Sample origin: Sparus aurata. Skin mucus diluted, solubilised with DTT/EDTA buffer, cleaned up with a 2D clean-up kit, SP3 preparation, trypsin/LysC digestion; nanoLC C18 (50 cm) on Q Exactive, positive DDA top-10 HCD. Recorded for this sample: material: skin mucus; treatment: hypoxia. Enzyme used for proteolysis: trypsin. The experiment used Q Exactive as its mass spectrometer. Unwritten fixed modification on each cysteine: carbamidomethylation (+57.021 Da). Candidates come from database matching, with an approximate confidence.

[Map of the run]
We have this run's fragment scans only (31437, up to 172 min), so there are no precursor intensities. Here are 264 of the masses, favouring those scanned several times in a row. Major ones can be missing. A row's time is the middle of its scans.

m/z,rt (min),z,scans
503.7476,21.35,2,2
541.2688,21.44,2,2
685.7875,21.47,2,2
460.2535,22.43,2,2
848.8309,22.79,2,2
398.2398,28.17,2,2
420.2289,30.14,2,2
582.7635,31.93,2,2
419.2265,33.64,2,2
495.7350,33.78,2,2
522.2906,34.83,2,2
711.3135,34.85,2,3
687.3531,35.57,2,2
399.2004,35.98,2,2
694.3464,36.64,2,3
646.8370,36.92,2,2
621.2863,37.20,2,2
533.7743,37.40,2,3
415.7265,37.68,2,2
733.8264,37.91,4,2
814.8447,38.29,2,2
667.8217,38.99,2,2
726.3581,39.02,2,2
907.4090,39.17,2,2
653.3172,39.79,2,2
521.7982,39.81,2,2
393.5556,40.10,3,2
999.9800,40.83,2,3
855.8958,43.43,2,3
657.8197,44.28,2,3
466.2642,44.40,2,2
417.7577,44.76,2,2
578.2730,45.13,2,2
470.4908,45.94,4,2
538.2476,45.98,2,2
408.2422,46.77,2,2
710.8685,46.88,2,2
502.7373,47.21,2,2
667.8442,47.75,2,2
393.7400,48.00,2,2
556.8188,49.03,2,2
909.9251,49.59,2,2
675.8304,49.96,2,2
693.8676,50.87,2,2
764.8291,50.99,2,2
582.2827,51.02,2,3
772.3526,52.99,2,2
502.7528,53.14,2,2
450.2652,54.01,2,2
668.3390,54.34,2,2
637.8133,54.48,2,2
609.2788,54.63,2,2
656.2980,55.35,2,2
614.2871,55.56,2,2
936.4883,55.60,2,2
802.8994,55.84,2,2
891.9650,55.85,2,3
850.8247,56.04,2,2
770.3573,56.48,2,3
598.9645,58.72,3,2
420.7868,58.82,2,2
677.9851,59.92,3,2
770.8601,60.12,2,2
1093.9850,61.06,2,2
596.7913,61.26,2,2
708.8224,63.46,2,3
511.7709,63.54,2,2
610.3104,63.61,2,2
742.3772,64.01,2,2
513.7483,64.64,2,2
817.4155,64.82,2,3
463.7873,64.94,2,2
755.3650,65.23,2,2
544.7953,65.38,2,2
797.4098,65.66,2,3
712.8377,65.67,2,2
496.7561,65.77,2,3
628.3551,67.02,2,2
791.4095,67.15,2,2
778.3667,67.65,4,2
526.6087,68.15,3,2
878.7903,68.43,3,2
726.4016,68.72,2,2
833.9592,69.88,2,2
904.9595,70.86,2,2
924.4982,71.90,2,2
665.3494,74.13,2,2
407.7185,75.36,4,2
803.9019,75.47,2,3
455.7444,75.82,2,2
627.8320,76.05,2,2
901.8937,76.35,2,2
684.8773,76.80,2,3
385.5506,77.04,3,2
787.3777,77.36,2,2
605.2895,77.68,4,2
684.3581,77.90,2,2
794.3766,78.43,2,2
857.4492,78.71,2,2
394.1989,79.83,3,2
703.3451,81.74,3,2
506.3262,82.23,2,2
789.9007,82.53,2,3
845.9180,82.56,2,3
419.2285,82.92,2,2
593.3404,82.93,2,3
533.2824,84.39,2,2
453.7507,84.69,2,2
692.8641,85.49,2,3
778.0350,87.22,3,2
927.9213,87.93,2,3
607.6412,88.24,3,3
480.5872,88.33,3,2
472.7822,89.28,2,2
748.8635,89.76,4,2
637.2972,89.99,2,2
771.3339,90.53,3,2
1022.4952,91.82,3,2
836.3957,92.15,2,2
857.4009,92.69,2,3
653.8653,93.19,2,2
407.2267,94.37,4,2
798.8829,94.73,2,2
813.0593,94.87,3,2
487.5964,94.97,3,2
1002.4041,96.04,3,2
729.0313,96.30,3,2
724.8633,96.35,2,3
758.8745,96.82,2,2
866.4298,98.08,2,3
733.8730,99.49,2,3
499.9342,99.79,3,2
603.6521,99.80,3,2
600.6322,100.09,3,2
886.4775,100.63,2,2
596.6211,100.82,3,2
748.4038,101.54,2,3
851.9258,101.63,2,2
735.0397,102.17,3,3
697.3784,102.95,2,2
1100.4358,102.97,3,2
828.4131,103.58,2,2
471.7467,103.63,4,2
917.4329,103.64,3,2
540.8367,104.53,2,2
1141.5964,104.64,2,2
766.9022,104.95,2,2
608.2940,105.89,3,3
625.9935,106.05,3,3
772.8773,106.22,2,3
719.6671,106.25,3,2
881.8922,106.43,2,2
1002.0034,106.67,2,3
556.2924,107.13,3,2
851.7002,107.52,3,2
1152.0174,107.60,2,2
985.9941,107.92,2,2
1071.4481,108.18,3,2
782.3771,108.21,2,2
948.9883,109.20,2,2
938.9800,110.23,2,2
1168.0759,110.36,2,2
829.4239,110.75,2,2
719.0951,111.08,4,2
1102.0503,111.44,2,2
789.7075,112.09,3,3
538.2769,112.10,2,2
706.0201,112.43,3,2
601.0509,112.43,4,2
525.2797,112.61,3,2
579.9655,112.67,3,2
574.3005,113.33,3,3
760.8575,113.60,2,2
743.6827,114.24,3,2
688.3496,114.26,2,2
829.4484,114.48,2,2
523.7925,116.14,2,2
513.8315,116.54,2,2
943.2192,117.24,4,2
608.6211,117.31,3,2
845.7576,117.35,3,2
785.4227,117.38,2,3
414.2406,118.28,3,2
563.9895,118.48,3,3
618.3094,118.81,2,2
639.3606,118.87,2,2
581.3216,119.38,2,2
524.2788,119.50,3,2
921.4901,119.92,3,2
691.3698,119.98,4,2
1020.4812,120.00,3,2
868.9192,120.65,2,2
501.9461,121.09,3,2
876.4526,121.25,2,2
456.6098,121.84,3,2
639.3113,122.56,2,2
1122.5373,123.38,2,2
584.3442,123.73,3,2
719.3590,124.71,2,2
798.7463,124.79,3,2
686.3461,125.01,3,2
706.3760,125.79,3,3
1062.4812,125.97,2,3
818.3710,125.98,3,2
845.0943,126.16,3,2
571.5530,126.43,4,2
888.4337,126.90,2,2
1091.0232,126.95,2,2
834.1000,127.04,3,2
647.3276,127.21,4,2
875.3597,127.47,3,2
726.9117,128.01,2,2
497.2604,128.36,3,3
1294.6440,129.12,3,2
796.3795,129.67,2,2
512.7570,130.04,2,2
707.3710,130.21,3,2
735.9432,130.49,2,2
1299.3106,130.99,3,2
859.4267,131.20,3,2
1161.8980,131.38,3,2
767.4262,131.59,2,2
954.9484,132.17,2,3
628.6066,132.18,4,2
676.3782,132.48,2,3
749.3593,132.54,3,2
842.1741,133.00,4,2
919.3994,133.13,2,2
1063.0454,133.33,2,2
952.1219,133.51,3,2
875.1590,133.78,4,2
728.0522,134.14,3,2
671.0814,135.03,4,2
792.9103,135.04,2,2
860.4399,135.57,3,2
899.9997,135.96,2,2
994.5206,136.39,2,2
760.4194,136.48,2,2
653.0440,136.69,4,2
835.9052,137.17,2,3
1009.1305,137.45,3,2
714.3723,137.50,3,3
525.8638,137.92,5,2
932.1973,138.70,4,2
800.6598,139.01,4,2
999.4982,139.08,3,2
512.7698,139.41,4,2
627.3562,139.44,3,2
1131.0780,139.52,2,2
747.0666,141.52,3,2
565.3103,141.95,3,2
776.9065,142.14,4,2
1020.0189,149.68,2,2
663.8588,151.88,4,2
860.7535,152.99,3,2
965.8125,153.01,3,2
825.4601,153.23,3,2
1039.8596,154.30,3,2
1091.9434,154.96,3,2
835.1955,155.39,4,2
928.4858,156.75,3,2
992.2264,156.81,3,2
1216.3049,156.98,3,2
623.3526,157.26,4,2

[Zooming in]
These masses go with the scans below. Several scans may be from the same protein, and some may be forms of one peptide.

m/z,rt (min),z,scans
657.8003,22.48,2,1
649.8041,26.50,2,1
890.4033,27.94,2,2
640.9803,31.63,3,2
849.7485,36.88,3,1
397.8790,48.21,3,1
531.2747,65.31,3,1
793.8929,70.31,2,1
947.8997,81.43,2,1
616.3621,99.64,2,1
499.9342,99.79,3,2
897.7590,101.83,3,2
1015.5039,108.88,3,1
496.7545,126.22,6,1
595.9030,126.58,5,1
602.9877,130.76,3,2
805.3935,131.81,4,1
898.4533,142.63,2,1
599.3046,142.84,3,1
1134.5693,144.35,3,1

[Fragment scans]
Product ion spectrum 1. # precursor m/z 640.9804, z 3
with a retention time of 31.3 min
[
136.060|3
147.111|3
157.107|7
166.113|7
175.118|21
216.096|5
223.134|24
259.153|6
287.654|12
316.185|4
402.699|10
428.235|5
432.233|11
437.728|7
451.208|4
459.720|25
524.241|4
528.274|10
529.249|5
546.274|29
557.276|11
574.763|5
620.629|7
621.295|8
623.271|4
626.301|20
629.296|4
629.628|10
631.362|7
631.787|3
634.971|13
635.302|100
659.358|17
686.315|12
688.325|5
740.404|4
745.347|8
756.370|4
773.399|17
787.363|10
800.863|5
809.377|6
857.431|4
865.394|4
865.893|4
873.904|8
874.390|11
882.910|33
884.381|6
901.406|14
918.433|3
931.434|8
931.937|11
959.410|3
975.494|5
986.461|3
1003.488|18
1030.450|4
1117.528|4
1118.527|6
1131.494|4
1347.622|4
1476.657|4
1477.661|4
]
Fragment ions: {"175.118": "y1+", "166.113": "y2++", "223.134": "y3++", "287.654": "y4++", "402.699": "y6++", "918.433": "y7+", "459.720": "y7++", "524.241": "y8++", "574.763": "y9++", "631.787": "y10++", "688.325": "y11++", "745.347": "y12++", "809.377": "y13++", "882.910": "y14++", "432.233": "b3+", "546.274": "b4+", "659.358": "b5+", "773.399": "b6+", "437.728": "b7++", "1003.488": "b8+", "1117.528": "b9+", "1347.622": "b11+", "1476.657": "b12+", "873.904": "b14++", "157.107": "y1-H2O+", "428.235": "y3-NH3+", "557.276": "y4-NH3+", "686.315": "y5-NH3+", "787.363": "y6-NH3+", "901.406": "y7-NH3+", "451.208": "y7-NH3++", "1030.450": "y8-NH3+", "1131.494": "y9-NH3+", "623.271": "y10-NH3++", "800.863": "y13-NH3++", "874.390": "y14-NH3++", "529.249": "b4-NH3+", "756.370": "b6-NH3+", "986.461": "b8-NH3+", "865.394": "b14-NH3++", "631.362": "a5+", "975.494": "a8+", "634.971": "p-H2O+++", "635.302": "p-NH3+++", "216.096": "internal-NT", "865.893": "b14-NH3++ M+1", "1477.661": "b12+ M+1"}
Best candidate: RFQNINTENTEENRR, probability 99%

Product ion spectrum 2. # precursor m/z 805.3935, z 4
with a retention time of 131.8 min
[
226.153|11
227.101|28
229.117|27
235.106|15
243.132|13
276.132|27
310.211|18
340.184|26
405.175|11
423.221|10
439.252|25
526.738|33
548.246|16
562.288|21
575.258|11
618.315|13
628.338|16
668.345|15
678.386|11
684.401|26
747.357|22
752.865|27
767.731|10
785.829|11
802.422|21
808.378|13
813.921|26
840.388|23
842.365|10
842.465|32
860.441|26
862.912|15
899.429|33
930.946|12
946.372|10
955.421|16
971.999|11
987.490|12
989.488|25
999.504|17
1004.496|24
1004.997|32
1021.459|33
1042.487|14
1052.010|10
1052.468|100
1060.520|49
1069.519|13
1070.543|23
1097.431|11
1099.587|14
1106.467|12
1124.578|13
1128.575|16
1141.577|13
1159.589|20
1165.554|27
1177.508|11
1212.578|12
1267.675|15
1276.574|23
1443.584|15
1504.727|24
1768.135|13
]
Fragment ions: {"668.345": "y5+", "840.388": "y7+", "955.421": "y8+", "1052.468": "y9+", "526.738": "y9++", "1165.554": "y10+", "1504.727": "y13+", "752.865": "y13++", "971.999": "y17++", "235.106": "b2+", "1177.508": "b10+", "1276.574": "b11+", "808.378": "y14-H2O++", "1212.578": "b11-CH4SO+", "310.211": "internal-IVP", "340.184": "internal-PEI", "439.252": "internal-PIVE"}
Best candidate: YASICQM[Oxidation]HGIVPIVEPEILPDGDHDLQR, probability 90%

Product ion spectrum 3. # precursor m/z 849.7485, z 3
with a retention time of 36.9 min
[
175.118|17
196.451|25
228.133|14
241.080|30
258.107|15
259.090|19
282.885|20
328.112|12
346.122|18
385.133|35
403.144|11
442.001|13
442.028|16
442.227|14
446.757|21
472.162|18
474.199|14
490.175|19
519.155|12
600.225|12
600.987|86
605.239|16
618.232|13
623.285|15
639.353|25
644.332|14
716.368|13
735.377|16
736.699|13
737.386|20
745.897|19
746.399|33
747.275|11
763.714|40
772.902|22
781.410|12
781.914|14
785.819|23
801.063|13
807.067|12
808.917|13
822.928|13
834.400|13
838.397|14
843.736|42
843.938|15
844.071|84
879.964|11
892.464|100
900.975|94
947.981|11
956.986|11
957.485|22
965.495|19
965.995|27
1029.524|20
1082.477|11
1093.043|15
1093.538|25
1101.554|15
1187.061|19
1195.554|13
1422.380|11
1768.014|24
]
Fragment ions: {"175.118": "y1+", "639.353": "y6+", "446.757": "y8++", "745.897": "y14++", "781.410": "y15++", "900.975": "y18++", "965.495": "y19++", "1029.524": "y20++", "1101.554": "y22++", "763.714": "y23+++", "259.090": "b2+", "346.122": "b3+", "403.144": "b4+", "490.175": "b5+", "618.232": "b6+", "747.275": "b7+", "1187.061": "b24++", "737.386": "y14-NH3++", "772.902": "y15-NH3++", "843.938": "y17-NH3++", "892.464": "y18-NH3++", "956.986": "y19-NH3++", "1093.043": "y22-NH3++", "241.080": "b2-H2O+", "328.112": "b3-H2O+", "385.133": "b4-H2O+", "472.162": "b5-H2O+", "600.225": "b6-H2O+", "843.736": "p-H2O+++", "844.071": "p-NH3+++", "258.107": "internal-QE", "746.399": "y14++ M+1", "781.914": "y15++ M+1", "957.485": "y19-NH3++ M+1", "965.995": "y19++ M+1", "1093.538": "y22-NH3++ M+1"}
Best candidate: [Acetyl]-SESGSQEPAAAPNGSSRPRPPVGNR, probability 90%

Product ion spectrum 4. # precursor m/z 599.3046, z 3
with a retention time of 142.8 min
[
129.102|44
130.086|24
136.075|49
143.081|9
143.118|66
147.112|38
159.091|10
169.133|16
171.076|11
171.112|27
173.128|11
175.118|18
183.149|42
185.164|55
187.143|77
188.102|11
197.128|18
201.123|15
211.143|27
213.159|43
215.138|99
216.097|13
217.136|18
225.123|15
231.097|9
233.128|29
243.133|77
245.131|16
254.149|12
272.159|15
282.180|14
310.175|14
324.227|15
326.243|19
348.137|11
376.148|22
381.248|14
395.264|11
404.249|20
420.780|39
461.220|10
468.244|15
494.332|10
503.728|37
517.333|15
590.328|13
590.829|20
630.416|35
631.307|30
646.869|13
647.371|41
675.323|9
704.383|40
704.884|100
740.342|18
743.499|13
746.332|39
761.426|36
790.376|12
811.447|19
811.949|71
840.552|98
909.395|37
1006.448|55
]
Fragment ions: {"147.112": "y1+", "310.175": "y2+", "468.244": "y4+", "631.307": "y5+", "746.332": "y6+", "909.395": "y7+", "1006.448": "y8+", "503.728": "y8++", "213.159": "b2+", "326.243": "b3+", "129.102": "y1-H2O+", "130.086": "y1-NH3+", "185.164": "a2+", "376.148": "internal-PYD", "136.075": "immonium Y"}
Best candidate: LVIMFSVPYDYGTYK, probability 99%
Probably mixed in: ELLPILISGIK (2+, m/z 598.39): b2+ 243.133, y4+ 404.249, y5+ 517.333, y6+ 630.416, y7+ 743.499, y8+ 840.552

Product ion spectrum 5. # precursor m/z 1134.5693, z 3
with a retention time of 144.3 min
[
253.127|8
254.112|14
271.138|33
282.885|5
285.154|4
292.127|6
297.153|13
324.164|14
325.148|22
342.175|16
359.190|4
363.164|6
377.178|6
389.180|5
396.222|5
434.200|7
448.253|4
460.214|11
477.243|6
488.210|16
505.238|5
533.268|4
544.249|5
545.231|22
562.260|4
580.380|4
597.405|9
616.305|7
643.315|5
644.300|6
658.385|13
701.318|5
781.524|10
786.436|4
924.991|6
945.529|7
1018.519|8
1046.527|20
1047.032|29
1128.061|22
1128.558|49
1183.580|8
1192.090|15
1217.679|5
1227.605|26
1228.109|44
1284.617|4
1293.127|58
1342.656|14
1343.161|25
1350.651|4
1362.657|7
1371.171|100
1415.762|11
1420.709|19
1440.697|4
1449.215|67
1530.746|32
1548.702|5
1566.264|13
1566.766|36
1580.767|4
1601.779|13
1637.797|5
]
Fragment ions: {"597.405": "y5+", "781.524": "y7+", "1415.762": "y12+", "786.436": "y13++", "924.991": "y15++", "1046.527": "y18++", "1128.061": "y19++", "1192.090": "y20++", "1227.605": "y21++", "1293.127": "y22++", "1342.656": "y23++", "1371.171": "y24++", "1420.709": "y25++", "1449.215": "y26++", "1530.746": "y27++", "1566.264": "y28++", "1601.779": "y29++", "271.138": "b3+", "342.175": "b4+", "505.238": "b5+", "562.260": "b6+", "580.380": "y5-NH3+", "1183.580": "y20-NH3++", "1284.617": "y22-NH3++", "1362.657": "y24-NH3++", "1440.697": "y26-NH3++", "253.127": "b3-H2O+", "254.112": "b3-NH3+", "324.164": "b4-H2O+", "325.148": "b4-NH3+", "488.210": "b5-NH3+", "544.249": "b6-H2O+", "545.231": "b6-NH3+", "643.315": "b7-H2O+", "644.300": "b7-NH3+", "701.318": "b8-NH3+", "477.243": "a5+", "1128.558": "p-H2O+++", "292.127": "internal-QY", "363.164": "internal-AQY", "377.178": "internal-AAAY", "1047.032": "y18++ M+1", "1228.109": "y21++ M+1", "1343.161": "y23++ M+1", "1566.766": "y28++ M+1"}
Best candidate: QAAAYGVGVMAQYGGENYRPFCTEAIPLLVR, probability 99%

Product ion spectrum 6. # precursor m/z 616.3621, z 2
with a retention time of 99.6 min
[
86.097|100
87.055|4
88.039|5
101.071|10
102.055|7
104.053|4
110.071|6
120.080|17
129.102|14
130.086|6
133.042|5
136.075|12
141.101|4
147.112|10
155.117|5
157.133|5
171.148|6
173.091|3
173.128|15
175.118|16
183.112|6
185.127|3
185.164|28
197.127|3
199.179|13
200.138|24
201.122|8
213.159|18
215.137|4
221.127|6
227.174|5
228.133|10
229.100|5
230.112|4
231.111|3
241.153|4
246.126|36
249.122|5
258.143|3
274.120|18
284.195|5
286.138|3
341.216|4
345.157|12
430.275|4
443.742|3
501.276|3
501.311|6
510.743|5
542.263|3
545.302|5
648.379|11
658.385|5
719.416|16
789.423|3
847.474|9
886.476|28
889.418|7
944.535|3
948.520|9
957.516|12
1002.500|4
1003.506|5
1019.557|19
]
Fragment ions: {"175.118": "y1+", "430.275": "y4+", "501.311": "y5+", "648.379": "y6+", "719.416": "y7+", "847.474": "y8+", "948.520": "y9+", "1019.557": "y10+", "213.159": "b2+", "284.195": "b3+", "501.276": "y10-H2O++", "185.164": "a2+", "157.133": "internal-IA-CO", "173.091": "internal-AT", "185.127": "internal-IA", "230.112": "internal-TQ", "86.097": "immonium L/I", "101.071": "immonium Q", "120.080": "immonium F"}
Best candidate: VIATQAFAAALR, probability 99%

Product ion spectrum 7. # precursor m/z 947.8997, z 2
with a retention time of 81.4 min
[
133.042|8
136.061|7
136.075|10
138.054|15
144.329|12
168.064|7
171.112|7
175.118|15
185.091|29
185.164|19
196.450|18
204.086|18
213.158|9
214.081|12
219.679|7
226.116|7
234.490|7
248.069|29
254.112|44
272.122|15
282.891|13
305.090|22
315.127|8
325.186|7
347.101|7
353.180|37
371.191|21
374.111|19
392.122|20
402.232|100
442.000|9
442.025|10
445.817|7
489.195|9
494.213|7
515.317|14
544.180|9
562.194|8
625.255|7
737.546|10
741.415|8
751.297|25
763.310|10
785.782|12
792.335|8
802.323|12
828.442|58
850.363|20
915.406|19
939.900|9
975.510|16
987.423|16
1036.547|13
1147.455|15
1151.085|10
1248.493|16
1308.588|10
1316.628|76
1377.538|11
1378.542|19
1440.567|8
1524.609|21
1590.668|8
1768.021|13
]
Fragment ions: {"175.118": "y1+", "751.297": "y6+", "850.363": "y7+", "987.423": "y8+", "494.213": "y8++", "1147.455": "y9+", "1248.493": "y10+", "1377.538": "y11+", "1524.609": "y12+", "185.091": "b2+", "272.122": "b3+", "371.191": "b4+", "254.112": "b3-H2O+", "353.180": "b4-H2O+", "133.042": "immonium C(cam)"}
Best candidate: [Acetyl]-AASVFETCHVACCANR, probability 99%

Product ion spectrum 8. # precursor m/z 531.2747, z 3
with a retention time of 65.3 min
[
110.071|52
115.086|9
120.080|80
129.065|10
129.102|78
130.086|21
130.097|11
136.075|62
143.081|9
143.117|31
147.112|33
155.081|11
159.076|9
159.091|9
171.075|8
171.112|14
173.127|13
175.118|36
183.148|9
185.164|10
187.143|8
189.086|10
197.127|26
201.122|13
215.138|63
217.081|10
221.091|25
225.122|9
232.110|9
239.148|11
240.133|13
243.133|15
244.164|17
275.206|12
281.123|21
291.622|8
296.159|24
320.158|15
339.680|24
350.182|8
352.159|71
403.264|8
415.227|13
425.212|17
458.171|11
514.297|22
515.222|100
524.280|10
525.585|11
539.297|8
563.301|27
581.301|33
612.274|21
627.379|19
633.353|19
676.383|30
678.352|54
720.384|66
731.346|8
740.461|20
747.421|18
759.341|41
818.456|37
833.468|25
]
Fragment ions: {"147.112": "y1+", "275.206": "y2+", "403.264": "y3+", "633.353": "y5+", "720.384": "y6+", "833.468": "y7+", "539.297": "y9++", "281.123": "b2+", "352.159": "b3+", "515.222": "b4+", "612.274": "b5+", "759.341": "b6+", "129.102": "y1-H2O+", "130.086": "y1-NH3+", "514.297": "y4-H2O+", "731.346": "a6+", "171.075": "internal-ST-H2O", "173.127": "internal-LS-CO", "189.086": "internal-ST", "201.122": "internal-LS", "110.071": "immonium H", "120.080": "immonium F", "136.075": "immonium Y"}
Best candidate: [Acetyl]-THAYPFLSTEQKK, probability 99%
Probably mixed in: EIAALSDTIK (2+, m/z 530.80): b2+ 243.133, y5+ 563.301, y6+ 676.383, y7+ 747.421, y8+ 818.456

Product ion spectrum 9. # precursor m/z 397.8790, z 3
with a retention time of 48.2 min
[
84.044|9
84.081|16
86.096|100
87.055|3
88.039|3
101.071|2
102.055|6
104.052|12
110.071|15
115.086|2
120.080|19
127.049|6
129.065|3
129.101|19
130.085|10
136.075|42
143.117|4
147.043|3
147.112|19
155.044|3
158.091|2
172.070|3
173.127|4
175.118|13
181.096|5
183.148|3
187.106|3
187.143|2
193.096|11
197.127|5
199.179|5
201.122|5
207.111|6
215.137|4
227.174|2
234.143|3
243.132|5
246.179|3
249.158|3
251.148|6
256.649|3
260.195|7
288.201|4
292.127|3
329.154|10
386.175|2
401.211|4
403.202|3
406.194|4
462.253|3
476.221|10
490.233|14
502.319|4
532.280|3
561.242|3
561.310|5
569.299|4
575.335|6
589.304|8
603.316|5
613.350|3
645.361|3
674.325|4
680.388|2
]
Fragment ions: {"175.118": "y1+", "403.202": "y3+", "490.233": "y4+", "603.316": "y5+", "329.154": "b3+", "476.221": "b4+", "589.304": "b5+", "158.091": "y1-NH3+", "386.175": "y3-NH3+", "561.310": "a5+", "86.096": "immonium L/I", "87.055": "immonium N", "88.039": "immonium D", "120.080": "immonium F"}
Best candidate: RGDFLISNNR, probability 99%

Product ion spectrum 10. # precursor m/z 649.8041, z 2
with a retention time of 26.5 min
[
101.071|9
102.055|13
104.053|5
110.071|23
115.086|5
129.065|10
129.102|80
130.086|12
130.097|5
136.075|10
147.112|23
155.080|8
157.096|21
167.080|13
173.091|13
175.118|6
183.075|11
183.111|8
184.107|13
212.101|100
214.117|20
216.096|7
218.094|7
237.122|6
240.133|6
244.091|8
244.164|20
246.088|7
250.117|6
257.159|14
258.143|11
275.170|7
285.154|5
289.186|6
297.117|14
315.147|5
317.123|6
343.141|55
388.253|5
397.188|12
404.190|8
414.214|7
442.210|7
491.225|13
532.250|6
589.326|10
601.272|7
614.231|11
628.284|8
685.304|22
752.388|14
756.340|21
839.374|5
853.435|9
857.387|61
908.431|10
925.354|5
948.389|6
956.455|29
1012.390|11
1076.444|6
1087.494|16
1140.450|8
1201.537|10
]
Fragment ions: {"147.112": "y1+", "244.164": "y2+", "404.190": "y3+", "491.225": "y4+", "628.284": "y5+", "685.304": "y6+", "756.340": "y7+", "857.387": "y8+", "956.455": "y9+", "1087.494": "y10+", "1201.537": "y11+", "601.272": "y11++", "212.101": "b2+", "343.141": "b3+", "442.210": "b4+", "129.102": "y1-H2O+", "130.086": "y1-NH3+", "839.374": "y8-H2O+", "184.107": "a2+", "315.147": "a3+", "414.214": "a4+", "101.071": "internal-AG-CO", "129.065": "internal-AG", "155.080": "internal-TA-H2O", "173.091": "internal-TA", "218.094": "internal-NM-CO", "246.088": "internal-NM", "104.053": "immonium M", "110.071": "immonium H"}
Best candidate: PNMVTAGHSCPK, probability 99%

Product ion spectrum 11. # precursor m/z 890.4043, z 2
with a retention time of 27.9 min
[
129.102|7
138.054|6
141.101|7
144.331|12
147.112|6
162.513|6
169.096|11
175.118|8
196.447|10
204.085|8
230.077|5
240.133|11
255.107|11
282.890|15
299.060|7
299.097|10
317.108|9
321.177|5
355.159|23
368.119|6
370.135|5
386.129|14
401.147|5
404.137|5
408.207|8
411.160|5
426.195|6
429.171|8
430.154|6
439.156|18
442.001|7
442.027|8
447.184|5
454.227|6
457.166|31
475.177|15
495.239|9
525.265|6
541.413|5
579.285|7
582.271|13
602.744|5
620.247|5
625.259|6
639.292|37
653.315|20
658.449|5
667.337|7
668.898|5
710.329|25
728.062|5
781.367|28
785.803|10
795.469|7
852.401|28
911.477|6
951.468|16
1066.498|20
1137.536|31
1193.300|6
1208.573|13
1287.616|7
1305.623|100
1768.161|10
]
Fragment ions: {"147.112": "y1+", "321.177": "y3+", "408.207": "y4+", "495.239": "y5+", "582.271": "y6+", "639.292": "y7+", "710.329": "y8+", "781.367": "y9+", "852.401": "y10+", "951.468": "y11+", "1066.498": "y12+", "1137.536": "y13+", "1208.573": "y14+", "1305.623": "y15+", "653.315": "y15++", "317.108": "b4+", "404.137": "b5+", "475.177": "b6+", "129.102": "y1-H2O+", "1287.616": "y15-H2O+", "299.097": "b4-H2O+", "386.129": "b5-H2O+", "457.166": "b6-H2O+", "625.259": "b8-H2O+", "447.184": "a6+", "141.101": "internal-AP-CO", "169.096": "internal-AP", "230.077": "internal-DGG", "240.133": "internal-APA", "355.159": "internal-PAAD", "454.227": "internal-PAADV", "525.265": "internal-PAADVA"}
Best candidate: SDGGSAPAADVAAAGSSSSSK, probability 99%

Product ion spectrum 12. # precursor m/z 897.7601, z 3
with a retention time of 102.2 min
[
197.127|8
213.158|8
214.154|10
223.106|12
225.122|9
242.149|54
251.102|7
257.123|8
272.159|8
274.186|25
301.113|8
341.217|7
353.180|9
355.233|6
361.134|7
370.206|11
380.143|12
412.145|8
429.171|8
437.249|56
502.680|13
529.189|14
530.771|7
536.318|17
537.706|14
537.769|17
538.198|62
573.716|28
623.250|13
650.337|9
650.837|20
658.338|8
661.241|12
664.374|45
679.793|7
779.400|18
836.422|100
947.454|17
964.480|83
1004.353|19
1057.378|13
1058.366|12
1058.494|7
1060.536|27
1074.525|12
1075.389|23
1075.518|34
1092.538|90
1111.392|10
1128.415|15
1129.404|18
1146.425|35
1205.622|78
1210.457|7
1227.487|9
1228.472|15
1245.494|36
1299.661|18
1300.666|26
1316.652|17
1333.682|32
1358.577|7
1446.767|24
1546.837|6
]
Fragment ions: {"274.186": "y2+", "437.249": "y3+", "536.318": "y4+", "664.374": "y5+", "779.400": "y6+", "836.422": "y7+", "964.480": "y8+", "1092.538": "y9+", "1205.622": "y10+", "1333.682": "y11+", "1446.767": "y12+", "361.134": "b4+", "661.241": "b7+", "1004.353": "b11+", "1075.389": "b12+", "1146.425": "b13+", "1245.494": "b14+", "1358.577": "b15+", "947.454": "y8-NH3+", "1074.525": "y9-H2O+", "1075.518": "y9-NH3+", "537.769": "y9-H2O++", "1316.652": "y11-NH3+", "658.338": "y11-H2O++", "529.189": "b6-NH3+", "1057.378": "b12-H2O+", "1058.366": "b12-NH3+", "1128.415": "b13-H2O+", "1129.404": "b13-NH3+", "1227.487": "b14-H2O+", "1228.472": "b14-NH3+", "213.158": "internal-VL", "214.154": "internal-LQ-CO", "242.149": "internal-LQ", "257.123": "internal-QQ", "301.113": "internal-DNA", "341.217": "internal-VLQ", "355.233": "internal-LQL", "370.206": "internal-QLQ", "429.171": "internal-QQGD"}
Best candidate: TGSDNADN[Deamidated]GGNAAVLQLQQGDQVYVR, probability 90%; alternatively TGSDNADNGGN[Deamidated]AAVLQLQQGDQVYVR, probability 5%

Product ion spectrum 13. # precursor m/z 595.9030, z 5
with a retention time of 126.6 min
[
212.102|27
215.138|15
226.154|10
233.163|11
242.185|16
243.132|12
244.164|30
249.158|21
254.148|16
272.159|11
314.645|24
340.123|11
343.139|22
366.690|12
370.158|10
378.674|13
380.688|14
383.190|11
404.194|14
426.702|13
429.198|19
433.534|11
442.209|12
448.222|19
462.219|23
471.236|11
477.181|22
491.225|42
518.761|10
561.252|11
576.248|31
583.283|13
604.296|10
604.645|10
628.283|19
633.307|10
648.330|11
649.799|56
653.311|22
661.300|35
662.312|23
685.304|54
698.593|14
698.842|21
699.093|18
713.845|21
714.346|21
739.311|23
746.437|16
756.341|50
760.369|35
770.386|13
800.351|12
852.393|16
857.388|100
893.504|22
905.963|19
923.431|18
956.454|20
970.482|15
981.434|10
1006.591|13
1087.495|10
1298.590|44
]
Compared with scan 10, this peptide measures about 1676.88 Da heavier. The peaks in common include scan 10's y3+, y4+, y5+, y6+, y7+, y8+, y9+ and y10+.
Fragment ions: {"244.164": "y2+", "404.194": "y3+", "491.225": "y4+", "628.283": "y5+", "314.645": "y5++", "685.304": "y6+", "756.341": "y7+", "378.674": "y7++", "857.388": "y8+", "429.198": "y8++", "956.454": "y9+", "1087.495": "y10+", "1298.590": "y12+", "649.799": "y12++", "433.534": "y12+++", "713.845": "y13++", "770.386": "y14++", "905.963": "y17++", "970.482": "y18++", "272.159": "b3+", "661.300": "b6+", "760.369": "b7+", "380.688": "b7++", "923.431": "b8+", "462.219": "b8++", "518.761": "b9++", "583.283": "b10++", "662.312": "b12++", "226.154": "y2-H2O+", "739.311": "y7-NH3+", "370.158": "y7-NH3++", "254.148": "b3-H2O+", "653.311": "b12-H2O++", "633.307": "a6+", "212.102": "internal-PN", "215.138": "internal-TL", "242.185": "internal-LK", "243.132": "internal-LE", "340.123": "internal-SDH", "343.139": "internal-PNM", "442.209": "internal-PNMV", "471.236": "internal-KPNM", "477.181": "internal-SDHH", "714.346": "y13++ M+1"}
Best candidate: ALSDHHVYLEGTLLKPNMVTAGHSCPK, probability 99%

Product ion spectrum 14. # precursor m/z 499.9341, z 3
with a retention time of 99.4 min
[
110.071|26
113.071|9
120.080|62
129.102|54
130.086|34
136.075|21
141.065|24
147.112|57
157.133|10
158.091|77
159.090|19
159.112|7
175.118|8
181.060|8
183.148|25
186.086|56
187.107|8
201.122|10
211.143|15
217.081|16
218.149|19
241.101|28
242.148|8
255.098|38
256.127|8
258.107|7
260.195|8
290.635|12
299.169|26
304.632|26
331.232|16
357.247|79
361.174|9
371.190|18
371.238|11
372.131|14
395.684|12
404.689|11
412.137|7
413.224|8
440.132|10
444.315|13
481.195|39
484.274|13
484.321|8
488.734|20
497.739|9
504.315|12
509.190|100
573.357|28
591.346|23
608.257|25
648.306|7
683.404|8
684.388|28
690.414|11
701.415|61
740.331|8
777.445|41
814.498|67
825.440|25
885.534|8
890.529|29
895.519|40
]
Fragment ions: none made
Best candidate: not identified
Part of the spectrum fits: NALQELLAK (2+, m/z 500.30): y1+ 147.112, b2+ 186.086, y2+ 218.149, b3+ 299.169, y3+ 331.232, y4+ 444.315, y5+ 573.357, y6+ 701.415, y7+ 814.498, y8+ 885.534

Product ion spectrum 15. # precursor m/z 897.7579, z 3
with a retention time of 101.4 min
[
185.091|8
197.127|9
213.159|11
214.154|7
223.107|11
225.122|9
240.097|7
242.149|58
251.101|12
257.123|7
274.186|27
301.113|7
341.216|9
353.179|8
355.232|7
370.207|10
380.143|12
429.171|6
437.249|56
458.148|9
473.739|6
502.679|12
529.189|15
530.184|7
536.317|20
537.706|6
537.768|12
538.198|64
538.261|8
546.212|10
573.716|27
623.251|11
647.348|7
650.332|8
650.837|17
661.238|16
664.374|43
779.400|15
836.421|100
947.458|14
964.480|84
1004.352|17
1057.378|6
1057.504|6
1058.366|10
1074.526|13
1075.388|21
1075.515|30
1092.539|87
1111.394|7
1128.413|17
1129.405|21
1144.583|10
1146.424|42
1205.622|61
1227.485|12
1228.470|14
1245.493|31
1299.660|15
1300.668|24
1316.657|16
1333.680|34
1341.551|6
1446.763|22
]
The same precursor as scan 12. Shared peaks include that scan's y5+, y6+, y7+, y8+, y9+, y10+, y11+ and y12+.
Fragment ions: {"274.186": "y2+", "437.249": "y3+", "536.317": "y4+", "664.374": "y5+", "779.400": "y6+", "836.421": "y7+", "964.480": "y8+", "1092.539": "y9+", "1205.622": "y10+", "1333.680": "y11+", "1446.763": "y12+", "546.212": "b6+", "661.238": "b7+", "1004.352": "b11+", "1075.388": "b12+", "1146.424": "b13+", "1245.493": "b14+", "647.348": "y5-NH3+", "947.458": "y8-NH3+", "473.739": "y8-H2O++", "1074.526": "y9-H2O+", "1075.515": "y9-NH3+", "537.768": "y9-H2O++", "538.261": "y9-NH3++", "1316.657": "y11-NH3+", "458.148": "b5-NH3+", "529.189": "b6-NH3+", "1057.378": "b12-H2O+", "1058.366": "b12-NH3+", "1128.413": "b13-H2O+", "1129.405": "b13-NH3+", "1227.485": "b14-H2O+", "1228.470": "b14-NH3+", "1341.551": "b15-NH3+", "213.159": "internal-VL", "214.154": "internal-LQ-CO", "242.149": "internal-LQ", "257.123": "internal-QQ", "301.113": "internal-DNA", "341.216": "internal-VLQ", "355.232": "internal-LQL", "370.207": "internal-QLQ", "429.171": "internal-QQGD"}
Best candidate: TGSDNADN[Deamidated]GGNAAVLQLQQGDQVYVR, probability 85%; alternatively TGSDNADNGGN[Deamidated]AAVLQLQQGDQVYVR, probability 5%

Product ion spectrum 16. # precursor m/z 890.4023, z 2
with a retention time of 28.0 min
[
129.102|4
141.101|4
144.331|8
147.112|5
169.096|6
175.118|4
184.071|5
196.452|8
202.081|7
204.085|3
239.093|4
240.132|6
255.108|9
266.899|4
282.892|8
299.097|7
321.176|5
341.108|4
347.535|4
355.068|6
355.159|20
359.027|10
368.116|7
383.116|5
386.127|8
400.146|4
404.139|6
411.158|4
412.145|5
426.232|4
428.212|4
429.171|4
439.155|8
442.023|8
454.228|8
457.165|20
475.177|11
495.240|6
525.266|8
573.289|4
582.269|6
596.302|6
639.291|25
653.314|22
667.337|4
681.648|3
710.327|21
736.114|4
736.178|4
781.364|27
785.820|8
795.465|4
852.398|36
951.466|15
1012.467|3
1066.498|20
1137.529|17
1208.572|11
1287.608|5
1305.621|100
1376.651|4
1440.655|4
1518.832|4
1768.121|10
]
Same precursor as scan 11 and at about the same time. The peaks in common include that scan's y9+, y10+, y11+, y12+, y13+, y14+, y15+ and y15++.
Fragment ions: {"147.112": "y1+", "321.176": "y3+", "495.240": "y5+", "582.269": "y6+", "639.291": "y7+", "710.327": "y8+", "781.364": "y9+", "852.398": "y10+", "951.466": "y11+", "1066.498": "y12+", "1137.529": "y13+", "1208.572": "y14+", "1305.621": "y15+", "653.314": "y15++", "1376.651": "y16+", "404.139": "b5+", "475.177": "b6+", "129.102": "y1-H2O+", "1287.608": "y15-H2O+", "299.097": "b4-H2O+", "386.127": "b5-H2O+", "457.165": "b6-H2O+", "141.101": "internal-AP-CO", "169.096": "internal-AP", "184.071": "internal-GGS-H2O", "202.081": "internal-GGS", "240.132": "internal-APA", "355.159": "internal-PAAD", "454.228": "internal-PAADV", "525.266": "internal-PAADVA"}
Best candidate: SDGGSAPAADVAAAGSSSSSK, probability 99%

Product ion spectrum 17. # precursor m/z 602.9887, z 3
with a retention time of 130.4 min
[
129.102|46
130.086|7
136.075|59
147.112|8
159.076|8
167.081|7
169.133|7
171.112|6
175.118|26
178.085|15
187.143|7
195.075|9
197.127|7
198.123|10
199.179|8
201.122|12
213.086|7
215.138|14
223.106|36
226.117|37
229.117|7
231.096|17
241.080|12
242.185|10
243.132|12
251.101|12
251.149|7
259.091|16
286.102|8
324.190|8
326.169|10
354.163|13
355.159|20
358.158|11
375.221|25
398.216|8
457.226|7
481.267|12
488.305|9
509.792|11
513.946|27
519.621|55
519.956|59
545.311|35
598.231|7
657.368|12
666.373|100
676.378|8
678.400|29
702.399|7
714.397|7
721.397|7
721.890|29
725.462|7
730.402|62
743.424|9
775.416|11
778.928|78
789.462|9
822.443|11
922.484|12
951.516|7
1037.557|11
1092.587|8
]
Fragment ions: {"175.118": "y1+", "509.792": "y9++", "545.311": "y10++", "666.373": "y12++", "730.402": "y13++", "778.928": "y14++", "519.621": "y14+++", "822.443": "y15++", "251.101": "b2+", "657.368": "y12-H2O++", "721.397": "y13-H2O++", "721.890": "y13-NH3++", "223.106": "a2+", "198.123": "internal-PQ-CO", "201.122": "internal-TV", "215.138": "internal-EI-CO", "226.117": "internal-PQ", "243.132": "internal-EI", "355.159": "internal-PQE", "136.075": "immonium Y", "519.956": "y14+++ M+1"}
Best candidate: YSPQEIAMATVTALRR, probability 90%

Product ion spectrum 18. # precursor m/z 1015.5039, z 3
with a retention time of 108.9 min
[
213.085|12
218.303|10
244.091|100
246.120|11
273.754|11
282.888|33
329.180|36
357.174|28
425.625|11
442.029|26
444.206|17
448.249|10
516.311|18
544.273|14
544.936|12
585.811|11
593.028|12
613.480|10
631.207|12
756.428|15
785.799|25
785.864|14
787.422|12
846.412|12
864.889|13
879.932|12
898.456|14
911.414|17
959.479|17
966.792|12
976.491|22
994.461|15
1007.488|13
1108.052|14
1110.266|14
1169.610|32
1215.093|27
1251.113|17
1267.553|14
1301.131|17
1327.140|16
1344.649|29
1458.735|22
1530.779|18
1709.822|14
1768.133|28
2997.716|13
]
Fragment ions: {"516.311": "y5+", "787.422": "y8+", "959.479": "y10+", "1169.610": "y12+", "1458.735": "y15+", "1108.052": "y22++", "1215.093": "y24++", "1301.131": "y26++", "1344.649": "y27++", "244.091": "b3+", "357.174": "b4+", "444.206": "b5+", "329.180": "a4+"}
Best candidate: DAGISTADVTYVNAHATSTPLGDAAENAAIK, probability 90%

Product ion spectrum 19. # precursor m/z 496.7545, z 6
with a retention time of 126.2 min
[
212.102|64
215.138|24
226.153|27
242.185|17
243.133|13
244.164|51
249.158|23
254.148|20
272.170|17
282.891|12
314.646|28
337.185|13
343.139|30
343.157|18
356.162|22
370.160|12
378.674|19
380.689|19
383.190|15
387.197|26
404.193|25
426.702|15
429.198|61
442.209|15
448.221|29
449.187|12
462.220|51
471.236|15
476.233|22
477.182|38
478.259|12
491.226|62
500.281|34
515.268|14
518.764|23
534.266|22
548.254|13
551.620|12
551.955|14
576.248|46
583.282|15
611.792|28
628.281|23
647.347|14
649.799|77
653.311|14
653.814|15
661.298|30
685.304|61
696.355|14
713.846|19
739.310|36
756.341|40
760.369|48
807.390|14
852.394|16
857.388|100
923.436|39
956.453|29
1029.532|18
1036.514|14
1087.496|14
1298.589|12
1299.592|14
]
Same neutral mass as scan 13, in a different charge state and at about the same time. Shared peaks include that scan's y7++, y8+, y8++, y9+, y10+, y12+, y12++ and y13++.
Fragment ions: {"244.164": "y2+", "404.193": "y3+", "491.226": "y4+", "628.281": "y5+", "314.646": "y5++", "685.304": "y6+", "343.157": "y6++", "756.341": "y7+", "378.674": "y7++", "857.388": "y8+", "429.198": "y8++", "956.453": "y9+", "1087.496": "y10+", "1298.589": "y12+", "649.799": "y12++", "713.846": "y13++", "476.233": "y13+++", "551.620": "y15+++", "661.298": "b6+", "760.369": "b7+", "380.689": "b7++", "923.436": "b8+", "462.220": "b8++", "1036.514": "b9+", "518.764": "b9++", "583.282": "b10++", "611.792": "b11++", "226.153": "y2-H2O+", "739.310": "y7-NH3+", "370.160": "y7-NH3++", "254.148": "b3-H2O+", "653.311": "b12-H2O++", "212.102": "internal-PN", "215.138": "internal-TL", "242.185": "internal-LK", "243.133": "internal-LE", "343.139": "internal-PNM", "442.209": "internal-PNMV", "471.236": "internal-KPNM", "477.182": "internal-SDHH", "551.955": "y15+++ M+1", "653.814": "b12-H2O++ M+1", "1299.592": "y12+ M+1"}
Best candidate: ALSDHHVYLEGTLLKPNMVTAGHSCPK, probability 99%

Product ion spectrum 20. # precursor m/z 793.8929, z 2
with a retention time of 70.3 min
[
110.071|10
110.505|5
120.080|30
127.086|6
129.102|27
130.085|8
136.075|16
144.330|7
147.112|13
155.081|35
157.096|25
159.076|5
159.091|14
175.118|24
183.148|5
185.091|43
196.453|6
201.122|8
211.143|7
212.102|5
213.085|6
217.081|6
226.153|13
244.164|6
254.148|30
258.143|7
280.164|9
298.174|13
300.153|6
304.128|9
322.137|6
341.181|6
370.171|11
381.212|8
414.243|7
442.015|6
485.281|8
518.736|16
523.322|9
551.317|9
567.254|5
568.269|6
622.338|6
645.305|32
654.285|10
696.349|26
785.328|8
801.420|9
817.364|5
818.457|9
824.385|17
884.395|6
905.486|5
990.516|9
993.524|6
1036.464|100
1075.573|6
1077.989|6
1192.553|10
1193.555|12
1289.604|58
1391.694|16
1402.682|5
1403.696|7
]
Fragment ions: {"175.118": "y1+", "568.269": "y4+", "824.385": "y6+", "1036.464": "y8+", "518.736": "y8++", "1192.553": "y10+", "1289.604": "y11+", "645.305": "y11++", "1402.682": "y12+", "185.091": "b2+", "298.174": "b3+", "551.317": "b6+", "280.164": "b3-H2O+", "157.096": "a2+", "523.322": "a6+", "127.086": "internal-PG-CO", "155.081": "internal-PG", "183.148": "internal-PL-CO", "211.143": "internal-PL", "213.085": "internal-PD", "254.148": "internal-PGV", "136.075": "immonium Y", "1193.555": "y10+ M+1", "1403.696": "y12+ M+1"}
Best candidate: SPLPGVPDQQTYER, probability 99%

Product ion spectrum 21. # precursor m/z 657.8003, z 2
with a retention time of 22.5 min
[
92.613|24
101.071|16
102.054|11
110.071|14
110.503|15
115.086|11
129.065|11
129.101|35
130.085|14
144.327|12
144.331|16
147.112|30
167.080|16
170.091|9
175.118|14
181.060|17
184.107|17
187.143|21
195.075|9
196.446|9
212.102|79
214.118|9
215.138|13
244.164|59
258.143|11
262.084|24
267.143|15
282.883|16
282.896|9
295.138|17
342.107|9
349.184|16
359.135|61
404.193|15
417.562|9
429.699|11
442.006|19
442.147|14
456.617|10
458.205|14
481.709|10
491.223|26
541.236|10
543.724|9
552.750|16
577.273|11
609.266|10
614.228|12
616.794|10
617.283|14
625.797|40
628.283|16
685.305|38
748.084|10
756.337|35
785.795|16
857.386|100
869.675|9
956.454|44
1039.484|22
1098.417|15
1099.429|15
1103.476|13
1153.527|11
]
Relative to scan 10, the neutral mass is about 15.99 Da heavier. Shared peaks include that scan's y2+, y3+, y4+, y5+, y6+, y7+, y8+ and y9+. Moved by the same mass, divided by the ion's charge: scan 10's b3+ to 359.135, b4+ to 458.205, y11++ to 609.266.
Fragment ions: {"147.112": "y1+", "244.164": "y2+", "404.193": "y3+", "491.223": "y4+", "628.283": "y5+", "685.305": "y6+", "756.337": "y7+", "857.386": "y8+", "956.454": "y9+", "609.266": "y11++", "212.102": "b2+", "359.135": "b3+", "458.205": "b4+", "129.101": "y1-H2O+", "130.085": "y1-NH3+", "1039.484": "y10-CH4SO+", "1153.527": "y11-CH4SO+", "577.273": "y11-CH4SO++", "195.075": "b2-NH3+", "295.138": "b3-CH4SO+", "342.107": "b3-NH3+", "541.236": "b5-H2O+", "184.107": "a2+", "625.797": "p-CH4SO++", "101.071": "internal-AG-CO", "129.065": "internal-AG", "262.084": "internal-NM[Oxidation]", "442.147": "internal-GHSC", "110.071": "immonium H"}
Best candidate: PNM[Oxidation]VTAGHSCPK, probability 99%

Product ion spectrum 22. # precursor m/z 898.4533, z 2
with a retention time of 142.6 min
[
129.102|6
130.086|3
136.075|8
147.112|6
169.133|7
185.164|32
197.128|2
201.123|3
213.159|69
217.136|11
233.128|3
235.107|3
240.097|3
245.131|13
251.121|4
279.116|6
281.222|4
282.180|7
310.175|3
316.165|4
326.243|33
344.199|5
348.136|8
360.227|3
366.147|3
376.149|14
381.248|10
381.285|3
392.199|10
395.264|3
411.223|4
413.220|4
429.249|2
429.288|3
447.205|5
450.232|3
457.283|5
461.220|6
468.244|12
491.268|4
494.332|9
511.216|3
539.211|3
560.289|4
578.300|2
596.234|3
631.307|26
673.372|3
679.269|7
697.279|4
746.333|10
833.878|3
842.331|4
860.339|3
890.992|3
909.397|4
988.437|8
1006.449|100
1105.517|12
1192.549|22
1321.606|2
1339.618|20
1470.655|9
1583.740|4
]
Same neutral mass as scan 4, at another charge and at about the same time. The peaks in common include that scan's b3+, y1+, y2+, y4+, y5+, y6+, y7+ and y8+.
Fragment ions: {"147.112": "y1+", "310.175": "y2+", "411.223": "y3+", "468.244": "y4+", "631.307": "y5+", "746.333": "y6+", "909.397": "y7+", "1006.449": "y8+", "1105.517": "y9+", "1192.549": "y10+", "1339.618": "y11+", "1470.655": "y12+", "1583.740": "y13+", "213.159": "b2+", "326.243": "b3+", "457.283": "b4+", "129.102": "y1-H2O+", "130.086": "y1-NH3+", "450.232": "y4-H2O+", "988.437": "y8-H2O+", "1321.606": "y11-H2O+", "673.372": "b6-H2O+", "185.164": "a2+", "429.288": "a4+", "169.133": "internal-VP-CO", "197.128": "internal-VP", "217.136": "internal-IM-CO", "235.107": "internal-FS", "245.131": "internal-IM", "251.121": "internal-MF-CO", "279.116": "internal-MF", "344.199": "internal-VIM", "348.136": "internal-MFS-H2O", "366.147": "internal-MFS", "376.149": "internal-PYD", "392.199": "internal-IMF", "491.268": "internal-VIMF", "539.211": "internal-PYDY", "596.234": "internal-PYDYG", "697.279": "internal-PYDYGT", "136.075": "immonium Y"}
Best candidate: LVIMFSVPYDYGTYK, probability 99%

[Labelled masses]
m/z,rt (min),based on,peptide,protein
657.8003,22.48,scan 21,PNM[Oxidation]VTAGHSCPK,ALDOA
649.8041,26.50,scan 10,PNMVTAGHSCPK,ALDOA
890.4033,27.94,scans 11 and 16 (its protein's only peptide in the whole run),SDGGSAPAADVAAAGSSSSSK,ZC3H13 (rests on one peptide)
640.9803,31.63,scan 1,RFQNINTENTEENRR,ALDOA
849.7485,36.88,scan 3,[Acetyl]-SESGSQEPAAAPNGSSRPRPPVGNR,ADSS2
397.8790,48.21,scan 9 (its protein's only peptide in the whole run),RGDFLISNNR,Lectin-like (A0A671XZN5) (rests on one peptide)
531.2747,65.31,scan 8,[Acetyl]-THAYPFLSTEQKK,ALDOA
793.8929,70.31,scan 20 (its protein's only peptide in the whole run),SPLPGVPDQQTYER,NCOR2 (rests on one peptide)
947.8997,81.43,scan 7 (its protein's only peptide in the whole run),[Acetyl]-AASVFETCHVACCANR,ELP2 (rests on one peptide)
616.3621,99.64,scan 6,VIATQAFAAALR,trim25
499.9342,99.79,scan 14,unlabelled,-
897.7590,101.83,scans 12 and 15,TGSDNADN[Deamidated]GGNAAVLQLQQGDQVYVR (site uncertain),Complement C1q-like protein 4 (A0A671VX03)
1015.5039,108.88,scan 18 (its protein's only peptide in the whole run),DAGISTADVTYVNAHATSTPLGDAAENAAIK,OXSM (rests on one peptide)
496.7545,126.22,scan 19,ALSDHHVYLEGTLLKPNMVTAGHSCPK,ALDOA
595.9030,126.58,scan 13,ALSDHHVYLEGTLLKPNMVTAGHSCPK,ALDOA
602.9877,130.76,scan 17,YSPQEIAMATVTALRR,ALDOA
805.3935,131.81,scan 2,YASICQM[Oxidation]HGIVPIVEPEILPDGDHDLQR,ALDOA
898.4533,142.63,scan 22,LVIMFSVPYDYGTYK,Echotoxin-2-like (A0A671XIL3)
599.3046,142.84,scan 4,LVIMFSVPYDYGTYK,Echotoxin-2-like (A0A671XIL3)
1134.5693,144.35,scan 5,QAAAYGVGVMAQYGGENYRPFCTEAIPLLVR,IPO5

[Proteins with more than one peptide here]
- Scans 1, 2, 8, 10, 13, 17, 19 and 21: 6 peptides of Fructose-bisphosphate aldolase (ALDOA, A0A671VEZ0). These scans cover residues 2-14, 43-57, 174-201, 216-242 and 244-259 of its 364 residues.